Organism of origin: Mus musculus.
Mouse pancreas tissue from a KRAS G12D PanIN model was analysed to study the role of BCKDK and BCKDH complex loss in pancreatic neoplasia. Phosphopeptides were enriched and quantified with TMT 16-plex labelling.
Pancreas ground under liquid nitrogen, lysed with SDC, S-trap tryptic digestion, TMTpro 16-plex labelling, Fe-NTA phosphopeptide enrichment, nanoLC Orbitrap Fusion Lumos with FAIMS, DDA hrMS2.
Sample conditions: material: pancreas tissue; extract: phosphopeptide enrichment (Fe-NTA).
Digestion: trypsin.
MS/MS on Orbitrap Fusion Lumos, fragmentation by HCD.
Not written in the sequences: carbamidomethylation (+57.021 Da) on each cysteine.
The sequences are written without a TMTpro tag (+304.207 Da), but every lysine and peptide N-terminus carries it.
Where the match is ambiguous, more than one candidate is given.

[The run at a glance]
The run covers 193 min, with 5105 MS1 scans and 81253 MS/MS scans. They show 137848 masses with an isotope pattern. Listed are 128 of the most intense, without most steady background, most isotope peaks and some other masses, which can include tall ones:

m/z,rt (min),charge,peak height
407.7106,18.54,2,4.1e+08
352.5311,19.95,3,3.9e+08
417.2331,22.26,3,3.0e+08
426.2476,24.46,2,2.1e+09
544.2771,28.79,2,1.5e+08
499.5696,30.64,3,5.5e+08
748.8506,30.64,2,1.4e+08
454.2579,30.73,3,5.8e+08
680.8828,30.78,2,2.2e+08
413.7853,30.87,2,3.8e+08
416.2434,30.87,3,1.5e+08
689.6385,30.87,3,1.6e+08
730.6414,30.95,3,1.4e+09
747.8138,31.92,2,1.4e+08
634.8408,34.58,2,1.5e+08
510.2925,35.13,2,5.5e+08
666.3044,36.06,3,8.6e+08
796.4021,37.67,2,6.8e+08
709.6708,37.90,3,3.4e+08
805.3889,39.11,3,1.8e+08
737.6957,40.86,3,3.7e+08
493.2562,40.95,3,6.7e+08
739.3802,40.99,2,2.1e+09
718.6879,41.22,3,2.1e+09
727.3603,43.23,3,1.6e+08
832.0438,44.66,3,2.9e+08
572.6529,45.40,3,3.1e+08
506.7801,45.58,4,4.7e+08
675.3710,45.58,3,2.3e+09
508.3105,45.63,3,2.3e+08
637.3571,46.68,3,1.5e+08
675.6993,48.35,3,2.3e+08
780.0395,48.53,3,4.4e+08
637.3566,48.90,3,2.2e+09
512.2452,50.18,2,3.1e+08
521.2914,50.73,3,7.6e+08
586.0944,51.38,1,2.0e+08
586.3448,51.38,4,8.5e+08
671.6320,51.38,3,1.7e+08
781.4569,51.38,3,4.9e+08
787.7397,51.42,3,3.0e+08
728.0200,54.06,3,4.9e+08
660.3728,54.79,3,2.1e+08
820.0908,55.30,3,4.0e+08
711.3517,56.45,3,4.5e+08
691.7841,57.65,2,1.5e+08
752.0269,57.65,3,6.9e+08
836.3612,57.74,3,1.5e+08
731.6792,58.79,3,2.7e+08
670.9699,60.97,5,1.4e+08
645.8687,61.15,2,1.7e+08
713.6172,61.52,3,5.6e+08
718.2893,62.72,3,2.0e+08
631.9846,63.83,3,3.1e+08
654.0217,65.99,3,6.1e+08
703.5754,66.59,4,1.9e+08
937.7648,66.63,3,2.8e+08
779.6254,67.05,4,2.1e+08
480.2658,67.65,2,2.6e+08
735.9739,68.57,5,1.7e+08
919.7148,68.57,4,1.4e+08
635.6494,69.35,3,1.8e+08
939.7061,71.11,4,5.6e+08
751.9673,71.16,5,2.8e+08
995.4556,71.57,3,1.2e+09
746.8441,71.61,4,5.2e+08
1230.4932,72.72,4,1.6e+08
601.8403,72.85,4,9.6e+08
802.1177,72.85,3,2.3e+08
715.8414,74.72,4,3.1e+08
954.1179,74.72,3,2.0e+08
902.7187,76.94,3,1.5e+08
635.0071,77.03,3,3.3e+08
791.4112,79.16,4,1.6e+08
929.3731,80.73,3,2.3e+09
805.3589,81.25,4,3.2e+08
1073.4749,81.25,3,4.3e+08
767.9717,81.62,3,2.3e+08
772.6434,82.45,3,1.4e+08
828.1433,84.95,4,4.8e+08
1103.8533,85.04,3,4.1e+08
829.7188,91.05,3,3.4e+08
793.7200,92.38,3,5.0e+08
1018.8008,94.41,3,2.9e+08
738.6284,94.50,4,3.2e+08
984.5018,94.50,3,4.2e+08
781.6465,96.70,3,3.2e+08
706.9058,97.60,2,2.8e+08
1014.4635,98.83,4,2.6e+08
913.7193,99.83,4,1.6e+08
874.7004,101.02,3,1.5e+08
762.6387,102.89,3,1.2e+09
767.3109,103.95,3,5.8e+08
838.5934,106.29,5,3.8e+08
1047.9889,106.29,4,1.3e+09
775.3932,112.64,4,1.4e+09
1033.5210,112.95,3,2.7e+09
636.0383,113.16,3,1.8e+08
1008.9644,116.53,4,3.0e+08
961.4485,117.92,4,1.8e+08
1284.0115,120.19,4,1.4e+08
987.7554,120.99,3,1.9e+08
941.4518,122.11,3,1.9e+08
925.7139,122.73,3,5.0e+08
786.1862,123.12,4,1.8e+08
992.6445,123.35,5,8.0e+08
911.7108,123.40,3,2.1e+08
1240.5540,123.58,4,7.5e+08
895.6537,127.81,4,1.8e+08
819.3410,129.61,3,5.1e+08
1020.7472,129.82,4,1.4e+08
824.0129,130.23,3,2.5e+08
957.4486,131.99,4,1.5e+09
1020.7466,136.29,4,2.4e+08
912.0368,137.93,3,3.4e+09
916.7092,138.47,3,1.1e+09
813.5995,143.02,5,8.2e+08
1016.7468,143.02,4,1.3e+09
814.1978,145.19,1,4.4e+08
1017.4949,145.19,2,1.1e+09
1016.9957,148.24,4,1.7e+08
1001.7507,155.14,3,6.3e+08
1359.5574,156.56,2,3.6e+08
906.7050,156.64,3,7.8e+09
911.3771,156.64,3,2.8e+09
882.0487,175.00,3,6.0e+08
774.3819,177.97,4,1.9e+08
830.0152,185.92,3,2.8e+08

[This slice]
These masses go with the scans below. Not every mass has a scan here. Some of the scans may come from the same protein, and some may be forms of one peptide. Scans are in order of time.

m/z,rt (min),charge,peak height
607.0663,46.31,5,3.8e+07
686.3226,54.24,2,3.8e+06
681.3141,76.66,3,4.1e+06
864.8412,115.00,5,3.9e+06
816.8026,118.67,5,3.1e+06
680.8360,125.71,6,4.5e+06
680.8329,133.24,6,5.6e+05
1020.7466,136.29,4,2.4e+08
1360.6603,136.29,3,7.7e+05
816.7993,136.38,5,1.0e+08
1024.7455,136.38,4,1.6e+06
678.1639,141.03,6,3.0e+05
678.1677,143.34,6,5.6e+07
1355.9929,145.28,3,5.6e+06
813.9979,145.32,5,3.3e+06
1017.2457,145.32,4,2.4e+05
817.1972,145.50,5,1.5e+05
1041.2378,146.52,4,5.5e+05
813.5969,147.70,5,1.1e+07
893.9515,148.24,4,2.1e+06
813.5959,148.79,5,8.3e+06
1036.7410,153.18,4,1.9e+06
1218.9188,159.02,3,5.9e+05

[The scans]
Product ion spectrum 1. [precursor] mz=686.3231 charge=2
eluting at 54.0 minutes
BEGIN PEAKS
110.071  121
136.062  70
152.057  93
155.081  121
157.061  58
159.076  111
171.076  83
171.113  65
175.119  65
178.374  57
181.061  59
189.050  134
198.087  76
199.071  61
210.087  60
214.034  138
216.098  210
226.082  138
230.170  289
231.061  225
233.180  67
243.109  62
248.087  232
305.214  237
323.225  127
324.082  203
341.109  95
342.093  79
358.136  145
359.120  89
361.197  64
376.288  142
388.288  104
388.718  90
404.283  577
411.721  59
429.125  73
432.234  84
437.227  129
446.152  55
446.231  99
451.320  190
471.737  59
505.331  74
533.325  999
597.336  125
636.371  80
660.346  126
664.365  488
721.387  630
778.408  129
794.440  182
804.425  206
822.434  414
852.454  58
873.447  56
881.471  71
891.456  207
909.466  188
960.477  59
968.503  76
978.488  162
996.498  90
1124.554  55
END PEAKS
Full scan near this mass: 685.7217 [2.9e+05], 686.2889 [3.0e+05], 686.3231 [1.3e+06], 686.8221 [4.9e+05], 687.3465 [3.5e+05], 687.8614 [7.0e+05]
Sequence: VEMGTSSQND
Probability: 0.99
Identified fragments:
int GT: 159.076
int SQ-H2O: 198.087
int SQ: 216.098
y2-NH3: 231.061
int QN: 243.109
y2: 248.087
intact tag: 305.214
y3-H2O: 358.136
y3-NH3: 359.120
a1: 376.288
b1: 404.283
y4-NH3: 446.152
a2: 505.331
b2: 533.325
a3: 636.371
b3: 664.365
b4: 721.387
a5: 794.440
b5-H2O: 804.425
b5: 822.434
a6: 881.471
b6-H2O: 891.456
b6: 909.466
a7: 968.503
b7-H2O: 978.488
b7: 996.498
b8: 1124.554

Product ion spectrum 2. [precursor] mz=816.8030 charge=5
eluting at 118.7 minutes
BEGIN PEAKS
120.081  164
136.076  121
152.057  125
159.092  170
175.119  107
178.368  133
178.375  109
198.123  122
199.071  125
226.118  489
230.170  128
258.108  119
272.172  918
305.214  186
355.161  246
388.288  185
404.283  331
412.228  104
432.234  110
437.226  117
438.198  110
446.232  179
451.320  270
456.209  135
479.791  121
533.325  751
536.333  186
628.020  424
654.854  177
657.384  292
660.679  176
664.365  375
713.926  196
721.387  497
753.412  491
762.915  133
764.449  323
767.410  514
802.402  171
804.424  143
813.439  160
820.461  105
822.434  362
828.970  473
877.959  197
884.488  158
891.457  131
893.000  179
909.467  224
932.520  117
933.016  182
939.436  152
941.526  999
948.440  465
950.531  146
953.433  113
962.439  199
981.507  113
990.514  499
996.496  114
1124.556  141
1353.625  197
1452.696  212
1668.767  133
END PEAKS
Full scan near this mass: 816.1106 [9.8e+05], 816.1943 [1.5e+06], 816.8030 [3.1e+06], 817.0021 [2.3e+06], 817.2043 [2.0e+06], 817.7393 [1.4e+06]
Against scan 1, this peptide measures about 2708.35 Da heavier. Recurring here: that scan's b1, b2, b3, b4, b5, b6, b7 and b8.
Sequence: VEMGTSSQNDVDM[+15.9949]SWIPQETLNQINKAS[+79.9663]PR
Probability: 0.98
Identified fragments:
Imm-W: 159.092
y1: 175.119
int PQ-CO: 198.123
int PQ: 226.118
int QE: 258.108
y2: 272.172
intact tag: 305.214
int PQE: 355.161
b1: 404.283
y4-H3PO4: 412.228
int PQET: 456.209
y6-H3PO4++: 479.791
b2: 533.325
y7-H3PO4++: 536.333
y9-H3PO4++: 657.384
y14+++: 660.679
b3: 664.365
y10-H3PO4++: 713.926
b4: 721.387
y10++: 762.915
y11-H3PO4++: 764.449
b5-H2O: 804.424
y11++: 813.439
b5: 822.434
y12-H3PO4++: 828.970
y12++: 877.959
b6-H2O: 891.457
y13-H3PO4++: 893.000
b6: 909.467
y14-H3PO4++: 941.526
y14-H2O++: 981.507
y14++: 990.514
b7: 996.496
b8: 1124.556
b10: 1353.625
b11: 1452.696

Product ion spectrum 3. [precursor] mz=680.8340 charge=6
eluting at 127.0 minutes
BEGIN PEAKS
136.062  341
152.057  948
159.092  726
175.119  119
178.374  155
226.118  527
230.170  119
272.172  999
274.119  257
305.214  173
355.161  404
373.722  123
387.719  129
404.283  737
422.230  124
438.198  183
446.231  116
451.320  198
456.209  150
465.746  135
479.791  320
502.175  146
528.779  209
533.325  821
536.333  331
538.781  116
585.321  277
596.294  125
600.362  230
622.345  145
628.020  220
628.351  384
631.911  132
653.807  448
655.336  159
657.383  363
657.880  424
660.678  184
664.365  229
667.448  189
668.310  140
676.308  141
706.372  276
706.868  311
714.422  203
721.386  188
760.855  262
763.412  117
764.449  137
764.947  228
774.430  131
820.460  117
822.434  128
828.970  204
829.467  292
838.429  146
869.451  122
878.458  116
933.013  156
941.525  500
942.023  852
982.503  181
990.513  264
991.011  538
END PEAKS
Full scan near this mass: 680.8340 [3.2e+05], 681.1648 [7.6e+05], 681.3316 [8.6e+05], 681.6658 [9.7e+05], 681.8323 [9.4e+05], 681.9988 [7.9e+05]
The same neutral mass as scan 2, in a different charge state, but 8 min later. The peaks in common include that scan's b2, b3, b4, b5, y1, y2, y14++ and y14+++.
Sequence: VEMGTSSQNDVDM[+15.9949]SWIPQETLNQINKAS[+79.9663]PR
Probability: 0.98
Identified fragments:
Imm-W: 159.092
y1: 175.119
int PQ: 226.118
y2: 272.172
int SW: 274.119
intact tag: 305.214
int PQE: 355.161
b1: 404.283
int PQET: 456.209
y6-H3PO4++: 479.791
y6++: 528.779
b2: 533.325
y7-H3PO4++: 536.333
y7++: 585.321
y8-H3PO4++: 600.362
y9-H3PO4++: 657.383
y9-H3PO4++ isotope: 657.880
y14+++: 660.678
b3: 664.365
y9++: 706.372
y9++ isotope: 706.868
b4: 721.386
y11-H3PO4++: 764.449
y11-H3PO4++ isotope: 764.947
b5: 822.434
y12-H3PO4++: 828.970
y12-H3PO4++ isotope: 829.467
y18+++: 838.429
y12-NH3++: 869.451
y14-H3PO4++: 941.525
y14-H3PO4++ isotope: 942.023
y14++: 990.513
y14++ isotope: 991.011

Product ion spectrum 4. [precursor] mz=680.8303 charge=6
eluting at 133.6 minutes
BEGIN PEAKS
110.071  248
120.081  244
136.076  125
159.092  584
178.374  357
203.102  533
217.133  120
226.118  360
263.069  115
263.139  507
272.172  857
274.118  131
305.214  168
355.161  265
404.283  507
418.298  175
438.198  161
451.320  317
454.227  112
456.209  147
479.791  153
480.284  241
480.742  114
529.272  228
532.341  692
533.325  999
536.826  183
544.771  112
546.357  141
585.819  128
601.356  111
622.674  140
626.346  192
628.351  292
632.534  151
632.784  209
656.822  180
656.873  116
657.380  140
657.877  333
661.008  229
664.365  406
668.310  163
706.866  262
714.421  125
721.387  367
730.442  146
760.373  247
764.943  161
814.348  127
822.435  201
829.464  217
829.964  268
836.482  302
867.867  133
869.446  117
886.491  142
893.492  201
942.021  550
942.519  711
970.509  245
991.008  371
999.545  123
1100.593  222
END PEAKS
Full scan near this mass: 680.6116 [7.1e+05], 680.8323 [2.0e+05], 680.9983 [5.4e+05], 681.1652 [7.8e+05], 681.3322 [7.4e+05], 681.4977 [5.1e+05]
The same precursor as scan 3, but 7 min later. The peaks in common include that scan's b1, b2, b3, b4, b5 and y2.
Sequence: VEMGTSSQNDVDM[+15.9949]SWIPQETLNQINKAS[+79.9663]PR
Probability: 0.80
Identified fragments:
Imm-W: 159.092
y2: 272.172
intact tag: 305.214
int PQE: 355.161
b1: 404.283
int PQET: 456.209
y6-H3PO4++: 479.791
b2: 533.325
y9-H3PO4++: 657.380
b3: 664.365
b4: 721.387
b5: 822.435
y12-NH3++: 869.446

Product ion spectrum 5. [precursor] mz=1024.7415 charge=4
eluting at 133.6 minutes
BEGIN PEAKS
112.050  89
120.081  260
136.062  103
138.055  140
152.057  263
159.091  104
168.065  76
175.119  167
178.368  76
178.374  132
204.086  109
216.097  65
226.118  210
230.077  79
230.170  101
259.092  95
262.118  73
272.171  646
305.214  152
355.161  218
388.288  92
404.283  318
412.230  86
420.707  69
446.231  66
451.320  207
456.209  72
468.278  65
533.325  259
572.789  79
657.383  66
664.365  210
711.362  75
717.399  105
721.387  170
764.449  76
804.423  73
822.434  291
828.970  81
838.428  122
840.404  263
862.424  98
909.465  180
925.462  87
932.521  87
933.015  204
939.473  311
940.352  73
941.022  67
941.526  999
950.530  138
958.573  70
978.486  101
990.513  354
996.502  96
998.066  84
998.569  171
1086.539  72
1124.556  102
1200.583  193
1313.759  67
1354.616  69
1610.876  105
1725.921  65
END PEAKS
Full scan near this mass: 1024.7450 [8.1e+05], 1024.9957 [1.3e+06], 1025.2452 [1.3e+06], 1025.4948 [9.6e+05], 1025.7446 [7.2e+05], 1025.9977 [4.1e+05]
Against scan 2, the neutral mass is about 15.96 Da heavier. The peaks in common include scan 2's b4, b5, b6, b7, b8, y1, y2 and y14++.
Sequence: VEMGTSSQNDVDM[+15.9949]SW[+15.9949]IPQETLNQINKAS[+79.9663]PR
Probability: 0.99
Identified fragments:
Imm-W: 159.091
y1: 175.119
int SQ: 216.097
int PQ: 226.118
int ND: 230.077
y2: 272.171
intact tag: 305.214
int PQE: 355.161
b1: 404.283
y4-H3PO4: 412.230
int PQET: 456.209
b2: 533.325
y9-H3PO4++: 657.383
b3: 664.365
b4: 721.387
y11-H3PO4++: 764.449
b5-H2O: 804.423
b5: 822.434
y12-H3PO4++: 828.970
b6: 909.465
y14-H3PO4++: 941.526
y6-H3PO4: 958.573
b7-H2O: 978.486
y14++: 990.513
b7: 996.502
y15-H3PO4++: 998.066
y15-H3PO4++ isotope: 998.569
b8: 1124.556
y9-H3PO4: 1313.759

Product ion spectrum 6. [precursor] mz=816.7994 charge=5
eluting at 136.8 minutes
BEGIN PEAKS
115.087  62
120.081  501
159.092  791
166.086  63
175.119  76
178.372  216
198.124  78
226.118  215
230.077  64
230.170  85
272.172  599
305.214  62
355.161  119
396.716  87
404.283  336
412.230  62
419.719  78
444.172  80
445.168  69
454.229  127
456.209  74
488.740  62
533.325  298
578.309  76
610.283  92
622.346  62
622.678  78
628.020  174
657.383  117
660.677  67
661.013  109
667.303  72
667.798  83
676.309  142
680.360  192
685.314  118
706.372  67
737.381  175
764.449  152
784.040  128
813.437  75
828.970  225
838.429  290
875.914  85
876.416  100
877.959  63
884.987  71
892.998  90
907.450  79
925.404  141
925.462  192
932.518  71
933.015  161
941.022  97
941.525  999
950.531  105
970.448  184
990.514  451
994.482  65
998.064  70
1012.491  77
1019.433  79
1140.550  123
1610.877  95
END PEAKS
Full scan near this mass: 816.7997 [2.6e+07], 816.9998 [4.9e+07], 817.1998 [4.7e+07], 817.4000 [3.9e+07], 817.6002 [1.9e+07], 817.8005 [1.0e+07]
The same neutral mass as scan 3, at another charge, but 10 min later. A modification may sit on another residue here, which would move the fragments between the two sites. Shared peaks include scan 3's b1, b2, y1, y2, y9++, y14++ and y14+++.
Sequence: VEM[+15.9949]GTSSQNDVDMSWIPQETLNQINKAS[+79.9663]PR
Probability: 0.99
Identified fragments:
Imm-W: 159.092
y1: 175.119
int PQ-CO: 198.124
int PQ: 226.118
int ND: 230.077
y2: 272.172
intact tag: 305.214
int PQE: 355.161
b1: 404.283
y4-H3PO4: 412.230
int NDVD: 444.172
int SQND: 445.168
int PQET: 456.209
b2: 533.325
y9-H3PO4++: 657.383
y14+++: 660.677
y14+++ isotope: 661.013
b3: 680.360
y9++: 706.372
b4: 737.381
y11-H3PO4++: 764.449
y11++: 813.437
y12-H3PO4++: 828.970
b5: 838.429
y12++: 877.959
y13-H3PO4++: 892.998
b6-H2O: 907.450
b6: 925.462
y14-H3PO4++: 941.525
y14++: 990.514
b7-H2O: 994.482
y15-H3PO4++: 998.064
b7: 1012.491
b8: 1140.550

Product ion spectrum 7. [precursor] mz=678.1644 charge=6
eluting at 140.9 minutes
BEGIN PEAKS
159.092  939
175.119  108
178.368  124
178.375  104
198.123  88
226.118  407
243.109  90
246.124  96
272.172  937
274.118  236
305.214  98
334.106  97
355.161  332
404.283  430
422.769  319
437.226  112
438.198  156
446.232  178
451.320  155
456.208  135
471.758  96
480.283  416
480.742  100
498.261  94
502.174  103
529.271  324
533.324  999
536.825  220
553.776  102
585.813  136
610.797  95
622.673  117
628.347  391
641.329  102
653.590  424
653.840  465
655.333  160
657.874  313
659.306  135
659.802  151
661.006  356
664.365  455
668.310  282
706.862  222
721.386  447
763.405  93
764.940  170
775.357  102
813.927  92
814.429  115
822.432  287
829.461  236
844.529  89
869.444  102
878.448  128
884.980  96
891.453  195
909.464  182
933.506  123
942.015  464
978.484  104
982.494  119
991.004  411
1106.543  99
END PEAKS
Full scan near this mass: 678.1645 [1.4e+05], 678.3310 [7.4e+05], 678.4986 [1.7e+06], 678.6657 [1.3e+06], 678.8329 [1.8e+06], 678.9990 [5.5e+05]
Compared with scan 3, the neutral mass is about 16.02 Da lighter. The peaks in common include scan 3's b1, b2, b3, b4, b5, y1 and y2.
Sequence: VEMGTSSQNDVDMSWIPQETLNQINKAS[+79.9663]PR
Probability: 0.75
Could also be: VEMGTSS[+79.9663]QNDVDMSWIPQETLNQINKASPR, 0.10; VEMGTS[+79.9663]SQNDVDMSWIPQETLNQINKASPR, 0.05
The fragments leave the site open.
Identified fragments (top candidate):
Imm-W: 159.092
y1: 175.119
y2: 272.172
intact tag: 305.214
int DMS: 334.106
int PQE: 355.161
b1: 404.283
y5-H3PO4++: 422.769
int PQET: 456.208
y5++: 471.758
b2: 533.324
b3: 664.365
b4: 721.386
b5: 822.432
y5-H3PO4: 844.529
y12-NH3++: 869.444
b6-H2O: 891.453
b6: 909.464
b7-H2O: 978.484
b8-H2O: 1106.543

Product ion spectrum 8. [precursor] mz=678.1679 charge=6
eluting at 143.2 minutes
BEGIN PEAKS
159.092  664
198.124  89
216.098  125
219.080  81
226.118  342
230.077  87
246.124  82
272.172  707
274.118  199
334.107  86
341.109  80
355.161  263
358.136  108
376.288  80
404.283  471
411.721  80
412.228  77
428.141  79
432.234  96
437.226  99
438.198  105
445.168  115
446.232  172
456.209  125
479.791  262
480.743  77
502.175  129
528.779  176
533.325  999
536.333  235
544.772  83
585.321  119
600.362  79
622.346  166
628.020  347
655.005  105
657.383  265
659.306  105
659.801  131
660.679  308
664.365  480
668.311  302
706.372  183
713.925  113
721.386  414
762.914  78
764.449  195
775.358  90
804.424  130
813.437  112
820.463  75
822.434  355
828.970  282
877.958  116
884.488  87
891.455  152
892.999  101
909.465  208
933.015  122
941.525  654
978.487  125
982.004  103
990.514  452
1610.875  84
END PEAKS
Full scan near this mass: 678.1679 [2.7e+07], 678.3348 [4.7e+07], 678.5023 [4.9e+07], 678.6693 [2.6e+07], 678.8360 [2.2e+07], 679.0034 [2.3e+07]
Against scan 3, the neutral mass is about 16.00 Da lighter. Shared peaks include that scan's b4, b5, y2, y6++, y7++, y9++, y14++ and y14+++.
Sequence: VEMGTSSQNDVDMSWIPQETLNQINKAS[+79.9663]PR
Probability: 0.99
Identified fragments:
Imm-W: 159.092
int PQ-CO: 198.124
int SQ: 216.098
int MS: 219.080
int PQ: 226.118
int ND: 230.077
int SW-CO: 246.124
y2: 272.172
int SW: 274.118
int DMS: 334.107
int PQE: 355.161
int QND: 358.136
a1: 376.288
b1: 404.283
y4-H3PO4: 412.228
int SQND: 445.168
int PQET: 456.209
y6-H3PO4++: 479.791
y6++: 528.779
b2: 533.325
y7-H3PO4++: 536.333
y7++: 585.321
y8-H3PO4++: 600.362
y9-H3PO4++: 657.383
y14+++: 660.679
b3: 664.365
y9++: 706.372
y10-H3PO4++: 713.925
b4: 721.386
y10++: 762.914
y11-H3PO4++: 764.449
b5-H2O: 804.424
y11++: 813.437
b5: 822.434
y12-H3PO4++: 828.970
y12++: 877.958
b6-H2O: 891.455
y13-H3PO4++: 892.999
b6: 909.465
y14-H3PO4++: 941.525
b7-H2O: 978.487
y14-NH3++: 982.004
y14++: 990.514

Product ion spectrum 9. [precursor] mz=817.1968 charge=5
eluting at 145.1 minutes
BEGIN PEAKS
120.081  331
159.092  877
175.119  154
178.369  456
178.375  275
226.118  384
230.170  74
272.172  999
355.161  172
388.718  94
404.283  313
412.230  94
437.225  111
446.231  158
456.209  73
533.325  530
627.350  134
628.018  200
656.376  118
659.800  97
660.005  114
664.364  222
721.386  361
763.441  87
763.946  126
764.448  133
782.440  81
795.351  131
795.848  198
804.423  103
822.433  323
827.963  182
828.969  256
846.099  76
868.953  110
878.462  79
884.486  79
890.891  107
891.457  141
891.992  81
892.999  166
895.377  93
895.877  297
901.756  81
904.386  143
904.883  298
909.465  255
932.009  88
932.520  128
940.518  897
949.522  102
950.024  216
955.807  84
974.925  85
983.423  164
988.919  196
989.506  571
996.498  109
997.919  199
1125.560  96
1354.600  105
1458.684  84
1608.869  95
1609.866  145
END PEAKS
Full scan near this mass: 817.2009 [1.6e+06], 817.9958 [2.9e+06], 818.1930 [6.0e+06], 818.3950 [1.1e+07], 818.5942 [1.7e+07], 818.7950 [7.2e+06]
Sequence: VEMGTSSQNDVDM[+15.9949]SWIPQETLNQINKAS[+79.9663]PR with an M+2 precursor
Probability: 0.90
Identified fragments:
Imm-W: 159.092
y1: 175.119
y2: 272.172
int PQE: 355.161
b1: 404.283
y4-H3PO4: 412.230
int PQET: 456.209
b2: 533.325
b3: 664.364
b4: 721.386
y11-H3PO4++: 764.448
b5-H2O: 804.423
b5: 822.433
y12-H3PO4++: 828.969
y12-H2O++: 868.953
b6-H2O: 891.457
y13-H3PO4++: 892.999
b6: 909.465
b7: 996.498

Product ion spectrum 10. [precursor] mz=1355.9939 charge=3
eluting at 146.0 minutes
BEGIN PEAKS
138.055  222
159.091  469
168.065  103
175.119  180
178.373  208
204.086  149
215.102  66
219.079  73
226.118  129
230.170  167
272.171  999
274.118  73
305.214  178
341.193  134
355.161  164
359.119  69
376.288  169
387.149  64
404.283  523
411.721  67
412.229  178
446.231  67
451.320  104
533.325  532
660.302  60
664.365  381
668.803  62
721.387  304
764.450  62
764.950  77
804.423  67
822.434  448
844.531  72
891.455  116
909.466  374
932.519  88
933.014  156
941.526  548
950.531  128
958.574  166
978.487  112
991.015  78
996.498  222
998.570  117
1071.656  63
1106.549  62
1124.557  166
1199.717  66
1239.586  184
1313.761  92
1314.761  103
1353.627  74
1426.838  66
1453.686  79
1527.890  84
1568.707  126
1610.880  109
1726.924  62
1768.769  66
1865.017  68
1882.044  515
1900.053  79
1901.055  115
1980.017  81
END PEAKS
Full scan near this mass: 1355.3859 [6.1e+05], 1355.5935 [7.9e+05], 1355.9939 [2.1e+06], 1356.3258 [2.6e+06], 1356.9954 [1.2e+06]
Sequence: VEMGTSSQNDVDMSWIPQETLNQINKAS[+79.9663]PR with an M+2 precursor
Probability: 0.99
Identified fragments:
Imm-W: 159.091
y1: 175.119
int DV: 215.102
int MS: 219.079
int PQ: 226.118
y2: 272.171
int SW: 274.118
intact tag: 305.214
y3-H3PO4: 341.193
int PQE: 355.161
a1: 376.288
b1: 404.283
y4-H3PO4: 412.229
b2: 533.325
b3: 664.365
b4: 721.387
y11-H3PO4++: 764.450
y11-H3PO4++ isotope: 764.950
b5-H2O: 804.423
b5: 822.434
y5-H3PO4: 844.531
b6-H2O: 891.455
b6: 909.466
y14-H3PO4++: 941.526
y6-H3PO4: 958.574
b7-H2O: 978.487
b7: 996.498
y7-H3PO4: 1071.656
b8-H2O: 1106.549
b8: 1124.557
y8-H3PO4: 1199.717
y9-H3PO4: 1313.761
y9-H3PO4 isotope: 1314.761
b10: 1353.627
y10-H3PO4: 1426.838
y11-H3PO4: 1527.890
b14-NH3: 1768.769
y14-H3PO4: 1882.044
y14: 1980.017

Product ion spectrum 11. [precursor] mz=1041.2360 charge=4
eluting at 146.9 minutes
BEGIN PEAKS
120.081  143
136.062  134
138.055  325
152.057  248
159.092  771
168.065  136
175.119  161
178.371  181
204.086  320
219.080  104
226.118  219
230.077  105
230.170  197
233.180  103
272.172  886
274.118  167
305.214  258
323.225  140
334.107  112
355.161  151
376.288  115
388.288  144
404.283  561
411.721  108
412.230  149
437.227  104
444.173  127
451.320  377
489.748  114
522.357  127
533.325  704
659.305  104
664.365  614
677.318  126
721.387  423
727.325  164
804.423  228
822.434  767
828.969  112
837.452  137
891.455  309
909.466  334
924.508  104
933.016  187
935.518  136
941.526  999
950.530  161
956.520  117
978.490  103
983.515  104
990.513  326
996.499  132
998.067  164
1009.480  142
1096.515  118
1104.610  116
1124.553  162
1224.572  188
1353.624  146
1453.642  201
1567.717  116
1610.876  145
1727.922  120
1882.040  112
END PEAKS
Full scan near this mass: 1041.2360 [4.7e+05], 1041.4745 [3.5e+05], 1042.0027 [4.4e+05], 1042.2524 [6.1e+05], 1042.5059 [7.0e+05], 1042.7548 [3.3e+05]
Sequence: VEMGTSSQNDVDM[+15.9949]S[+79.9663]WIPQETLNQINKAS[+79.9663]PR with an M+2 precursor
Probability: 0.98
Identified fragments:
Imm-W: 159.092
y1: 175.119
int PQ: 226.118
int ND: 230.077
y2: 272.172
intact tag: 305.214
int PQE: 355.161
a1: 376.288
b1: 404.283
y4-H3PO4: 412.230
int NDVD: 444.173
b2: 533.325
b3: 664.365
b4: 721.387
b5-H2O: 804.423
b5: 822.434
y12-H3PO4++: 828.969
b6-H2O: 891.455
b6: 909.466
y14-H3PO4++: 941.526
b7-H2O: 978.490
y14++: 990.513
b7: 996.499
y15-H3PO4++: 998.067
b8: 1124.553
b10: 1353.624
b12: 1567.717
y14-H3PO4: 1882.040

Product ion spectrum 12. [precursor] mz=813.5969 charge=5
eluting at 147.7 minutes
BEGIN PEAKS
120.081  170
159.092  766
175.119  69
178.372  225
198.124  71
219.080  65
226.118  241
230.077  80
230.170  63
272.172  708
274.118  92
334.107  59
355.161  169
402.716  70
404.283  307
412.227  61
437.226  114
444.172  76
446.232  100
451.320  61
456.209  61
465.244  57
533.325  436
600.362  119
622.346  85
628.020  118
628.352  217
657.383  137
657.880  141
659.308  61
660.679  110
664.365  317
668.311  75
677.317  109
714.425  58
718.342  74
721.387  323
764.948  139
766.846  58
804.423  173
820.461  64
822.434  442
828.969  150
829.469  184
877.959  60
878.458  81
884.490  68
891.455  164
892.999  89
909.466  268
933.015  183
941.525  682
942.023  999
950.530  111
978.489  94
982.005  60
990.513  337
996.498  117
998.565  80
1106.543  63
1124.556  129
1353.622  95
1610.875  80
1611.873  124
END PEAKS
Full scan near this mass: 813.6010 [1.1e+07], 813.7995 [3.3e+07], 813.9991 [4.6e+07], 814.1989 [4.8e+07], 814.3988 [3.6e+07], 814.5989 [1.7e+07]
Same neutral mass as scan 8, in a different charge state, but 5 min later. Recurring here: that scan's b3, b4, b5, b6, y2, y12++, y14++ and y14+++.
Sequence: VEMGTSSQNDVDMSWIPQETLNQINKAS[+79.9663]PR
Probability: 0.99
Identified fragments:
Imm-W: 159.092
y1: 175.119
int PQ-CO: 198.124
int MS: 219.080
int PQ: 226.118
int ND: 230.077
y2: 272.172
int SW: 274.118
int DMS: 334.107
int PQE: 355.161
b1: 404.283
y4-H3PO4: 412.227
int NDVD: 444.172
int PQET: 456.209
b2: 533.325
y8-H3PO4++: 600.362
y9-H3PO4++: 657.383
y9-H3PO4++ isotope: 657.880
y14+++: 660.679
b3: 664.365
b4: 721.387
b5-H2O: 804.423
b5: 822.434
y12-H3PO4++: 828.969
y12-H3PO4++ isotope: 829.469
y12++: 877.959
y12++ isotope: 878.458
b6-H2O: 891.455
y13-H3PO4++: 892.999
b6: 909.466
y14-H3PO4++: 941.525
y14-H3PO4++ isotope: 942.023
b7-H2O: 978.489
y14-NH3++: 982.005
y14++: 990.513
b7: 996.498
b8-H2O: 1106.543
b8: 1124.556
b10: 1353.622

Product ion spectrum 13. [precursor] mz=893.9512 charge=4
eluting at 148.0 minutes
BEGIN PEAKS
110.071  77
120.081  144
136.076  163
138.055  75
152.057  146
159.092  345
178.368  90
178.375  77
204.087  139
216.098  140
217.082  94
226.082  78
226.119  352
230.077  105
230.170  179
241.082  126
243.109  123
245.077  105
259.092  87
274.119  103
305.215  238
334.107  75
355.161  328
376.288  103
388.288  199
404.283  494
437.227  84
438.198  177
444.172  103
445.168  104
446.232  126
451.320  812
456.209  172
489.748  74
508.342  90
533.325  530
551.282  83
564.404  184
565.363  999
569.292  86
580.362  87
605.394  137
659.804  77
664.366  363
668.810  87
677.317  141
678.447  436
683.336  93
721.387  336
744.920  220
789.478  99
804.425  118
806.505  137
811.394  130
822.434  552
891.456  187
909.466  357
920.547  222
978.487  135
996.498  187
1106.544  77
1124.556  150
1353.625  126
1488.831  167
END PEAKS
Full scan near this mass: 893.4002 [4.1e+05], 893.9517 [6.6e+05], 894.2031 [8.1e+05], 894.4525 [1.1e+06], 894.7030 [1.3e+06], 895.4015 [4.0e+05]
Against scan 1, this peptide measures about 2201.14 Da heavier. The peaks in common include that scan's b1, b2, b3, b4, b5, b6, b7 and b8.
Sequence: VEMGTSSQNDVDMSWIPQETLNQINK
Probability: 0.99
Identified fragments:
Imm-W: 159.092
int SQ: 216.098
int PQ: 226.119
int ND: 230.077
int QN: 243.109
int SW: 274.119
intact tag: 305.215
int DMS: 334.107
int PQE: 355.161
a1: 376.288
b1: 404.283
int NDVD: 444.172
int SQND: 445.168
y1: 451.320
int PQET: 456.209
b2: 533.325
y2: 565.363
int PQETL: 569.292
b3: 664.366
y3: 678.447
int PQETLN: 683.336
b4: 721.387
y10++: 744.920
y4-NH3: 789.478
b5-H2O: 804.425
y4: 806.505
b5: 822.434
b6-H2O: 891.456
b6: 909.466
y5: 920.547
b7-H2O: 978.487
b7: 996.498
b8-H2O: 1106.544
b8: 1124.556
b10: 1353.625
y10: 1488.831

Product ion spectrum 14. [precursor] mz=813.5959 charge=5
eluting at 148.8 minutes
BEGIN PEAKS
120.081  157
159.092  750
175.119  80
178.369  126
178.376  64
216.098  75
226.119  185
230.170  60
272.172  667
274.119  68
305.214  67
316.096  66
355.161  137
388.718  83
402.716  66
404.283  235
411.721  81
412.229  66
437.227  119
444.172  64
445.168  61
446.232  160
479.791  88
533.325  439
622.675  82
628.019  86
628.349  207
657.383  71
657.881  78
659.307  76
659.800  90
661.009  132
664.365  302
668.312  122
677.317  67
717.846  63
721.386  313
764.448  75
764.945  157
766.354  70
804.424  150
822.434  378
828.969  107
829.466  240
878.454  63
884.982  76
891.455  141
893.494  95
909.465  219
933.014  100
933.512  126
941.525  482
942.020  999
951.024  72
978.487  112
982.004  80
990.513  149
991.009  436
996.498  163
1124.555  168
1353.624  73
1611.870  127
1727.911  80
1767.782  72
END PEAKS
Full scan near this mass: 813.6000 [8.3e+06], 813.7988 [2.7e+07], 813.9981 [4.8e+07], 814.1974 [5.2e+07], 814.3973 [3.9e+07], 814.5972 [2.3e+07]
The same precursor as scan 12. The peaks in common include scan 12's b5, b6, b7, b8, b10, y1, y2 and y14++.
Sequence: VEMGTSSQNDVDMSWIPQETLNQINKAS[+79.9663]PR
Probability: 0.90
Identified fragments:
Imm-W: 159.092
y1: 175.119
int SQ: 216.098
int PQ: 226.119
y2: 272.172
int SW: 274.119
intact tag: 305.214
int PQE: 355.161
b1: 404.283
y4-H3PO4: 412.229
int NDVD: 444.172
int SQND: 445.168
y6-H3PO4++: 479.791
b2: 533.325
y9-H3PO4++: 657.383
y9-H3PO4++ isotope: 657.881
b3: 664.365
b4: 721.386
y11-H3PO4++: 764.448
b5-H2O: 804.424
b5: 822.434
y12-H3PO4++: 828.969
b6-H2O: 891.455
b6: 909.465
y14-H3PO4++: 941.525
y14-H3PO4++ isotope: 942.020
b7-H2O: 978.487
y14-NH3++: 982.004
y14++: 990.513
b7: 996.498
b8: 1124.555
b10: 1353.624
b14-H2O: 1767.782

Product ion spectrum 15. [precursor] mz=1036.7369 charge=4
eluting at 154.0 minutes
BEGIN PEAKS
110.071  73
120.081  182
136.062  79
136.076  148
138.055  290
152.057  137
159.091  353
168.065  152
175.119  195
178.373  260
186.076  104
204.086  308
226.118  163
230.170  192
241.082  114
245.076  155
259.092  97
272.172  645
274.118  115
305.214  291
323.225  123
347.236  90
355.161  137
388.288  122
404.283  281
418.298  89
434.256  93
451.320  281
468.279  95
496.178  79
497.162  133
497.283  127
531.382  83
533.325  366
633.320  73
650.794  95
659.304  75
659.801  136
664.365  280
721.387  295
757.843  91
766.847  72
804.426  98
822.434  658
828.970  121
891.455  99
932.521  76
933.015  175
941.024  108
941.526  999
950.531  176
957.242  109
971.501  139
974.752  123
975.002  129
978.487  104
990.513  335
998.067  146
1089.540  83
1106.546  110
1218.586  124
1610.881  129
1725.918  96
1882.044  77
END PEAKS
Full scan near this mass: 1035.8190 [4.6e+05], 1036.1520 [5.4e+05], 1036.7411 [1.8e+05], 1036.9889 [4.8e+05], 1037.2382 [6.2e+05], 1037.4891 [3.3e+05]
Sequence: VEMGTSS[+79.9663]QNDVDMSWIPQETLNQINKAS[+79.9663]PR
Probability: 0.35
Could also be: VEMGTS[+79.9663]SQNDVDMSWIPQETLNQINKAS[+79.9663]PR, 0.25; VEMGTSSQNDVDMS[+79.9663]WIPQETLNQINKAS[+79.9663]PR, 0.20
The fragments leave the site open.
Identified fragments (top candidate):
Imm-W: 159.091
y1: 175.119
int PQ: 226.118
y2: 272.172
int SW: 274.118
intact tag: 305.214
int PQE: 355.161
b1: 404.283
b2: 533.325
b3: 664.365
b4: 721.387
b5-H2O: 804.426
b5: 822.434
y12-H3PO4++: 828.970
b6-H2O: 891.455
y14-H3PO4++: 941.526
b7-H3PO4: 978.487
y14++: 990.513
y15-H3PO4++: 998.067
b8-H3PO4: 1106.546
y14-H3PO4: 1882.044

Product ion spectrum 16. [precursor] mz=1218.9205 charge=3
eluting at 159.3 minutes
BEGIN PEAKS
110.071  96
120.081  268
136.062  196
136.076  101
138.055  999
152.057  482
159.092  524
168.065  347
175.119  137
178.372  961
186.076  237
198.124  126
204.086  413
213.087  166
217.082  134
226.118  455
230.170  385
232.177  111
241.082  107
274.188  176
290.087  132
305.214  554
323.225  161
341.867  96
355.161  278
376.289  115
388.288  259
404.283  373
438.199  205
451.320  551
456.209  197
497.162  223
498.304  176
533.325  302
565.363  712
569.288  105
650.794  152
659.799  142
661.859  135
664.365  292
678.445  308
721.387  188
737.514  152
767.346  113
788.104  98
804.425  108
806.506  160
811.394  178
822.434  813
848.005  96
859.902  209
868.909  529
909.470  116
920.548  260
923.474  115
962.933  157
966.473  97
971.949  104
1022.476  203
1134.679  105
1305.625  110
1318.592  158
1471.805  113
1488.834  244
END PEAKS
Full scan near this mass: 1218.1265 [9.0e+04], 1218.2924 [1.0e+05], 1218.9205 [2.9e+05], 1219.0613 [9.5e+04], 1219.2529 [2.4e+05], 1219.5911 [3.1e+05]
Sequence: VEMGTSS[+79.9663]QNDVDMSWIPQETLNQINK with an M+2 precursor
Probability: 0.70
Could also be: VEMGTSS[+79.9663]QN[+0.9840]DVDMSWIPQETLNQINK with an M+1 precursor, 0.15; VEMGTSSQNDVDMS[+79.9663]WIPQETLNQINK with an M+2 precursor, 0.05
Identified fragments (top candidate):
Imm-W: 159.092
intact tag: 305.214
int PQE: 355.161
a1: 376.289
b1: 404.283
y1: 451.320
int PQET: 456.209
b2: 533.325
y2: 565.363
b3: 664.365
y3: 678.445
b4: 721.387
b5-H2O: 804.425
y4: 806.506
b5: 822.434
b6: 909.470
y5: 920.548
y7: 1134.679
y10-NH3: 1471.805
y10: 1488.834

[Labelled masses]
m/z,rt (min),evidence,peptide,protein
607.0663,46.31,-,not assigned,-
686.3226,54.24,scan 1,VEMGTSSQND,Ssr1
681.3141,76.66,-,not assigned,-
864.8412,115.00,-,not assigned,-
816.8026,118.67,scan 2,VEMGTSSQNDVDM[+15.9949]SWIPQETLNQINKAS[+79.9663]PR,Ssr1
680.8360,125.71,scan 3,VEMGTSSQNDVDM[+15.9949]SWIPQETLNQINKAS[+79.9663]PR,Ssr1
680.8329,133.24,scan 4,VEMGTSSQNDVDM[+15.9949]SWIPQETLNQINKAS[+79.9663]PR (uncertain),"Ssr1, if the peptide is right"
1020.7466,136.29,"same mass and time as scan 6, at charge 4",VEM[+15.9949]GTSSQNDVDMSWIPQETLNQINKAS[+79.9663]PR,Ssr1
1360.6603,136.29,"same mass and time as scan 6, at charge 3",VEM[+15.9949]GTSSQNDVDMSWIPQETLNQINKAS[+79.9663]PR,Ssr1
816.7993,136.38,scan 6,VEM[+15.9949]GTSSQNDVDMSWIPQETLNQINKAS[+79.9663]PR,Ssr1
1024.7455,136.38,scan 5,VEMGTSSQNDVDM[+15.9949]SW[+15.9949]IPQETLNQINKAS[+79.9663]PR,Ssr1
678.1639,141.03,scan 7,VEMGTSSQNDVDMSWIPQETLNQINKAS[+79.9663]PR (site uncertain),Ssr1
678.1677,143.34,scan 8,VEMGTSSQNDVDMSWIPQETLNQINKAS[+79.9663]PR,Ssr1
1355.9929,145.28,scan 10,VEMGTSSQNDVDMSWIPQETLNQINKAS[+79.9663]PR with an M+2 precursor,Ssr1
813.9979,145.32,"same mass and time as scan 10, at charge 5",VEMGTSSQNDVDMSWIPQETLNQINKAS[+79.9663]PR with an M+2 precursor,Ssr1
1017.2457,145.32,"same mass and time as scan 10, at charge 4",VEMGTSSQNDVDMSWIPQETLNQINKAS[+79.9663]PR with an M+2 precursor,Ssr1
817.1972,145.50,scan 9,VEMGTSSQNDVDM[+15.9949]SWIPQETLNQINKAS[+79.9663]PR with an M+2 precursor,Ssr1
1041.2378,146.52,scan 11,VEMGTSSQNDVDM[+15.9949]S[+79.9663]WIPQETLNQINKAS[+79.9663]PR with an M+2 precursor,Ssr1
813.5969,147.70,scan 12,VEMGTSSQNDVDMSWIPQETLNQINKAS[+79.9663]PR,Ssr1
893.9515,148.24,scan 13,VEMGTSSQNDVDMSWIPQETLNQINK,Ssr1
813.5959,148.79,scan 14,VEMGTSSQNDVDMSWIPQETLNQINKAS[+79.9663]PR,Ssr1
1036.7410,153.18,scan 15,VEMGTSS[+79.9663]QNDVDMSWIPQETLNQINKAS[+79.9663]PR (only a guess),"Ssr1, if the peptide is right"
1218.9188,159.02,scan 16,VEMGTSS[+79.9663]QNDVDMSWIPQETLNQINK with an M+2 precursor (modification uncertain),Ssr1

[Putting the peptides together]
- Scans 1, 2, 3, 5, 6, 7, 8, 9, 10, 11, 12, 13, 14 and 16: 3 peptides of Translocon-associated protein subunit alpha (Ssr1, Q9CY50). These scans cover residues 241-270 of its 286 residues. Scans 4 and 15 may belong here too.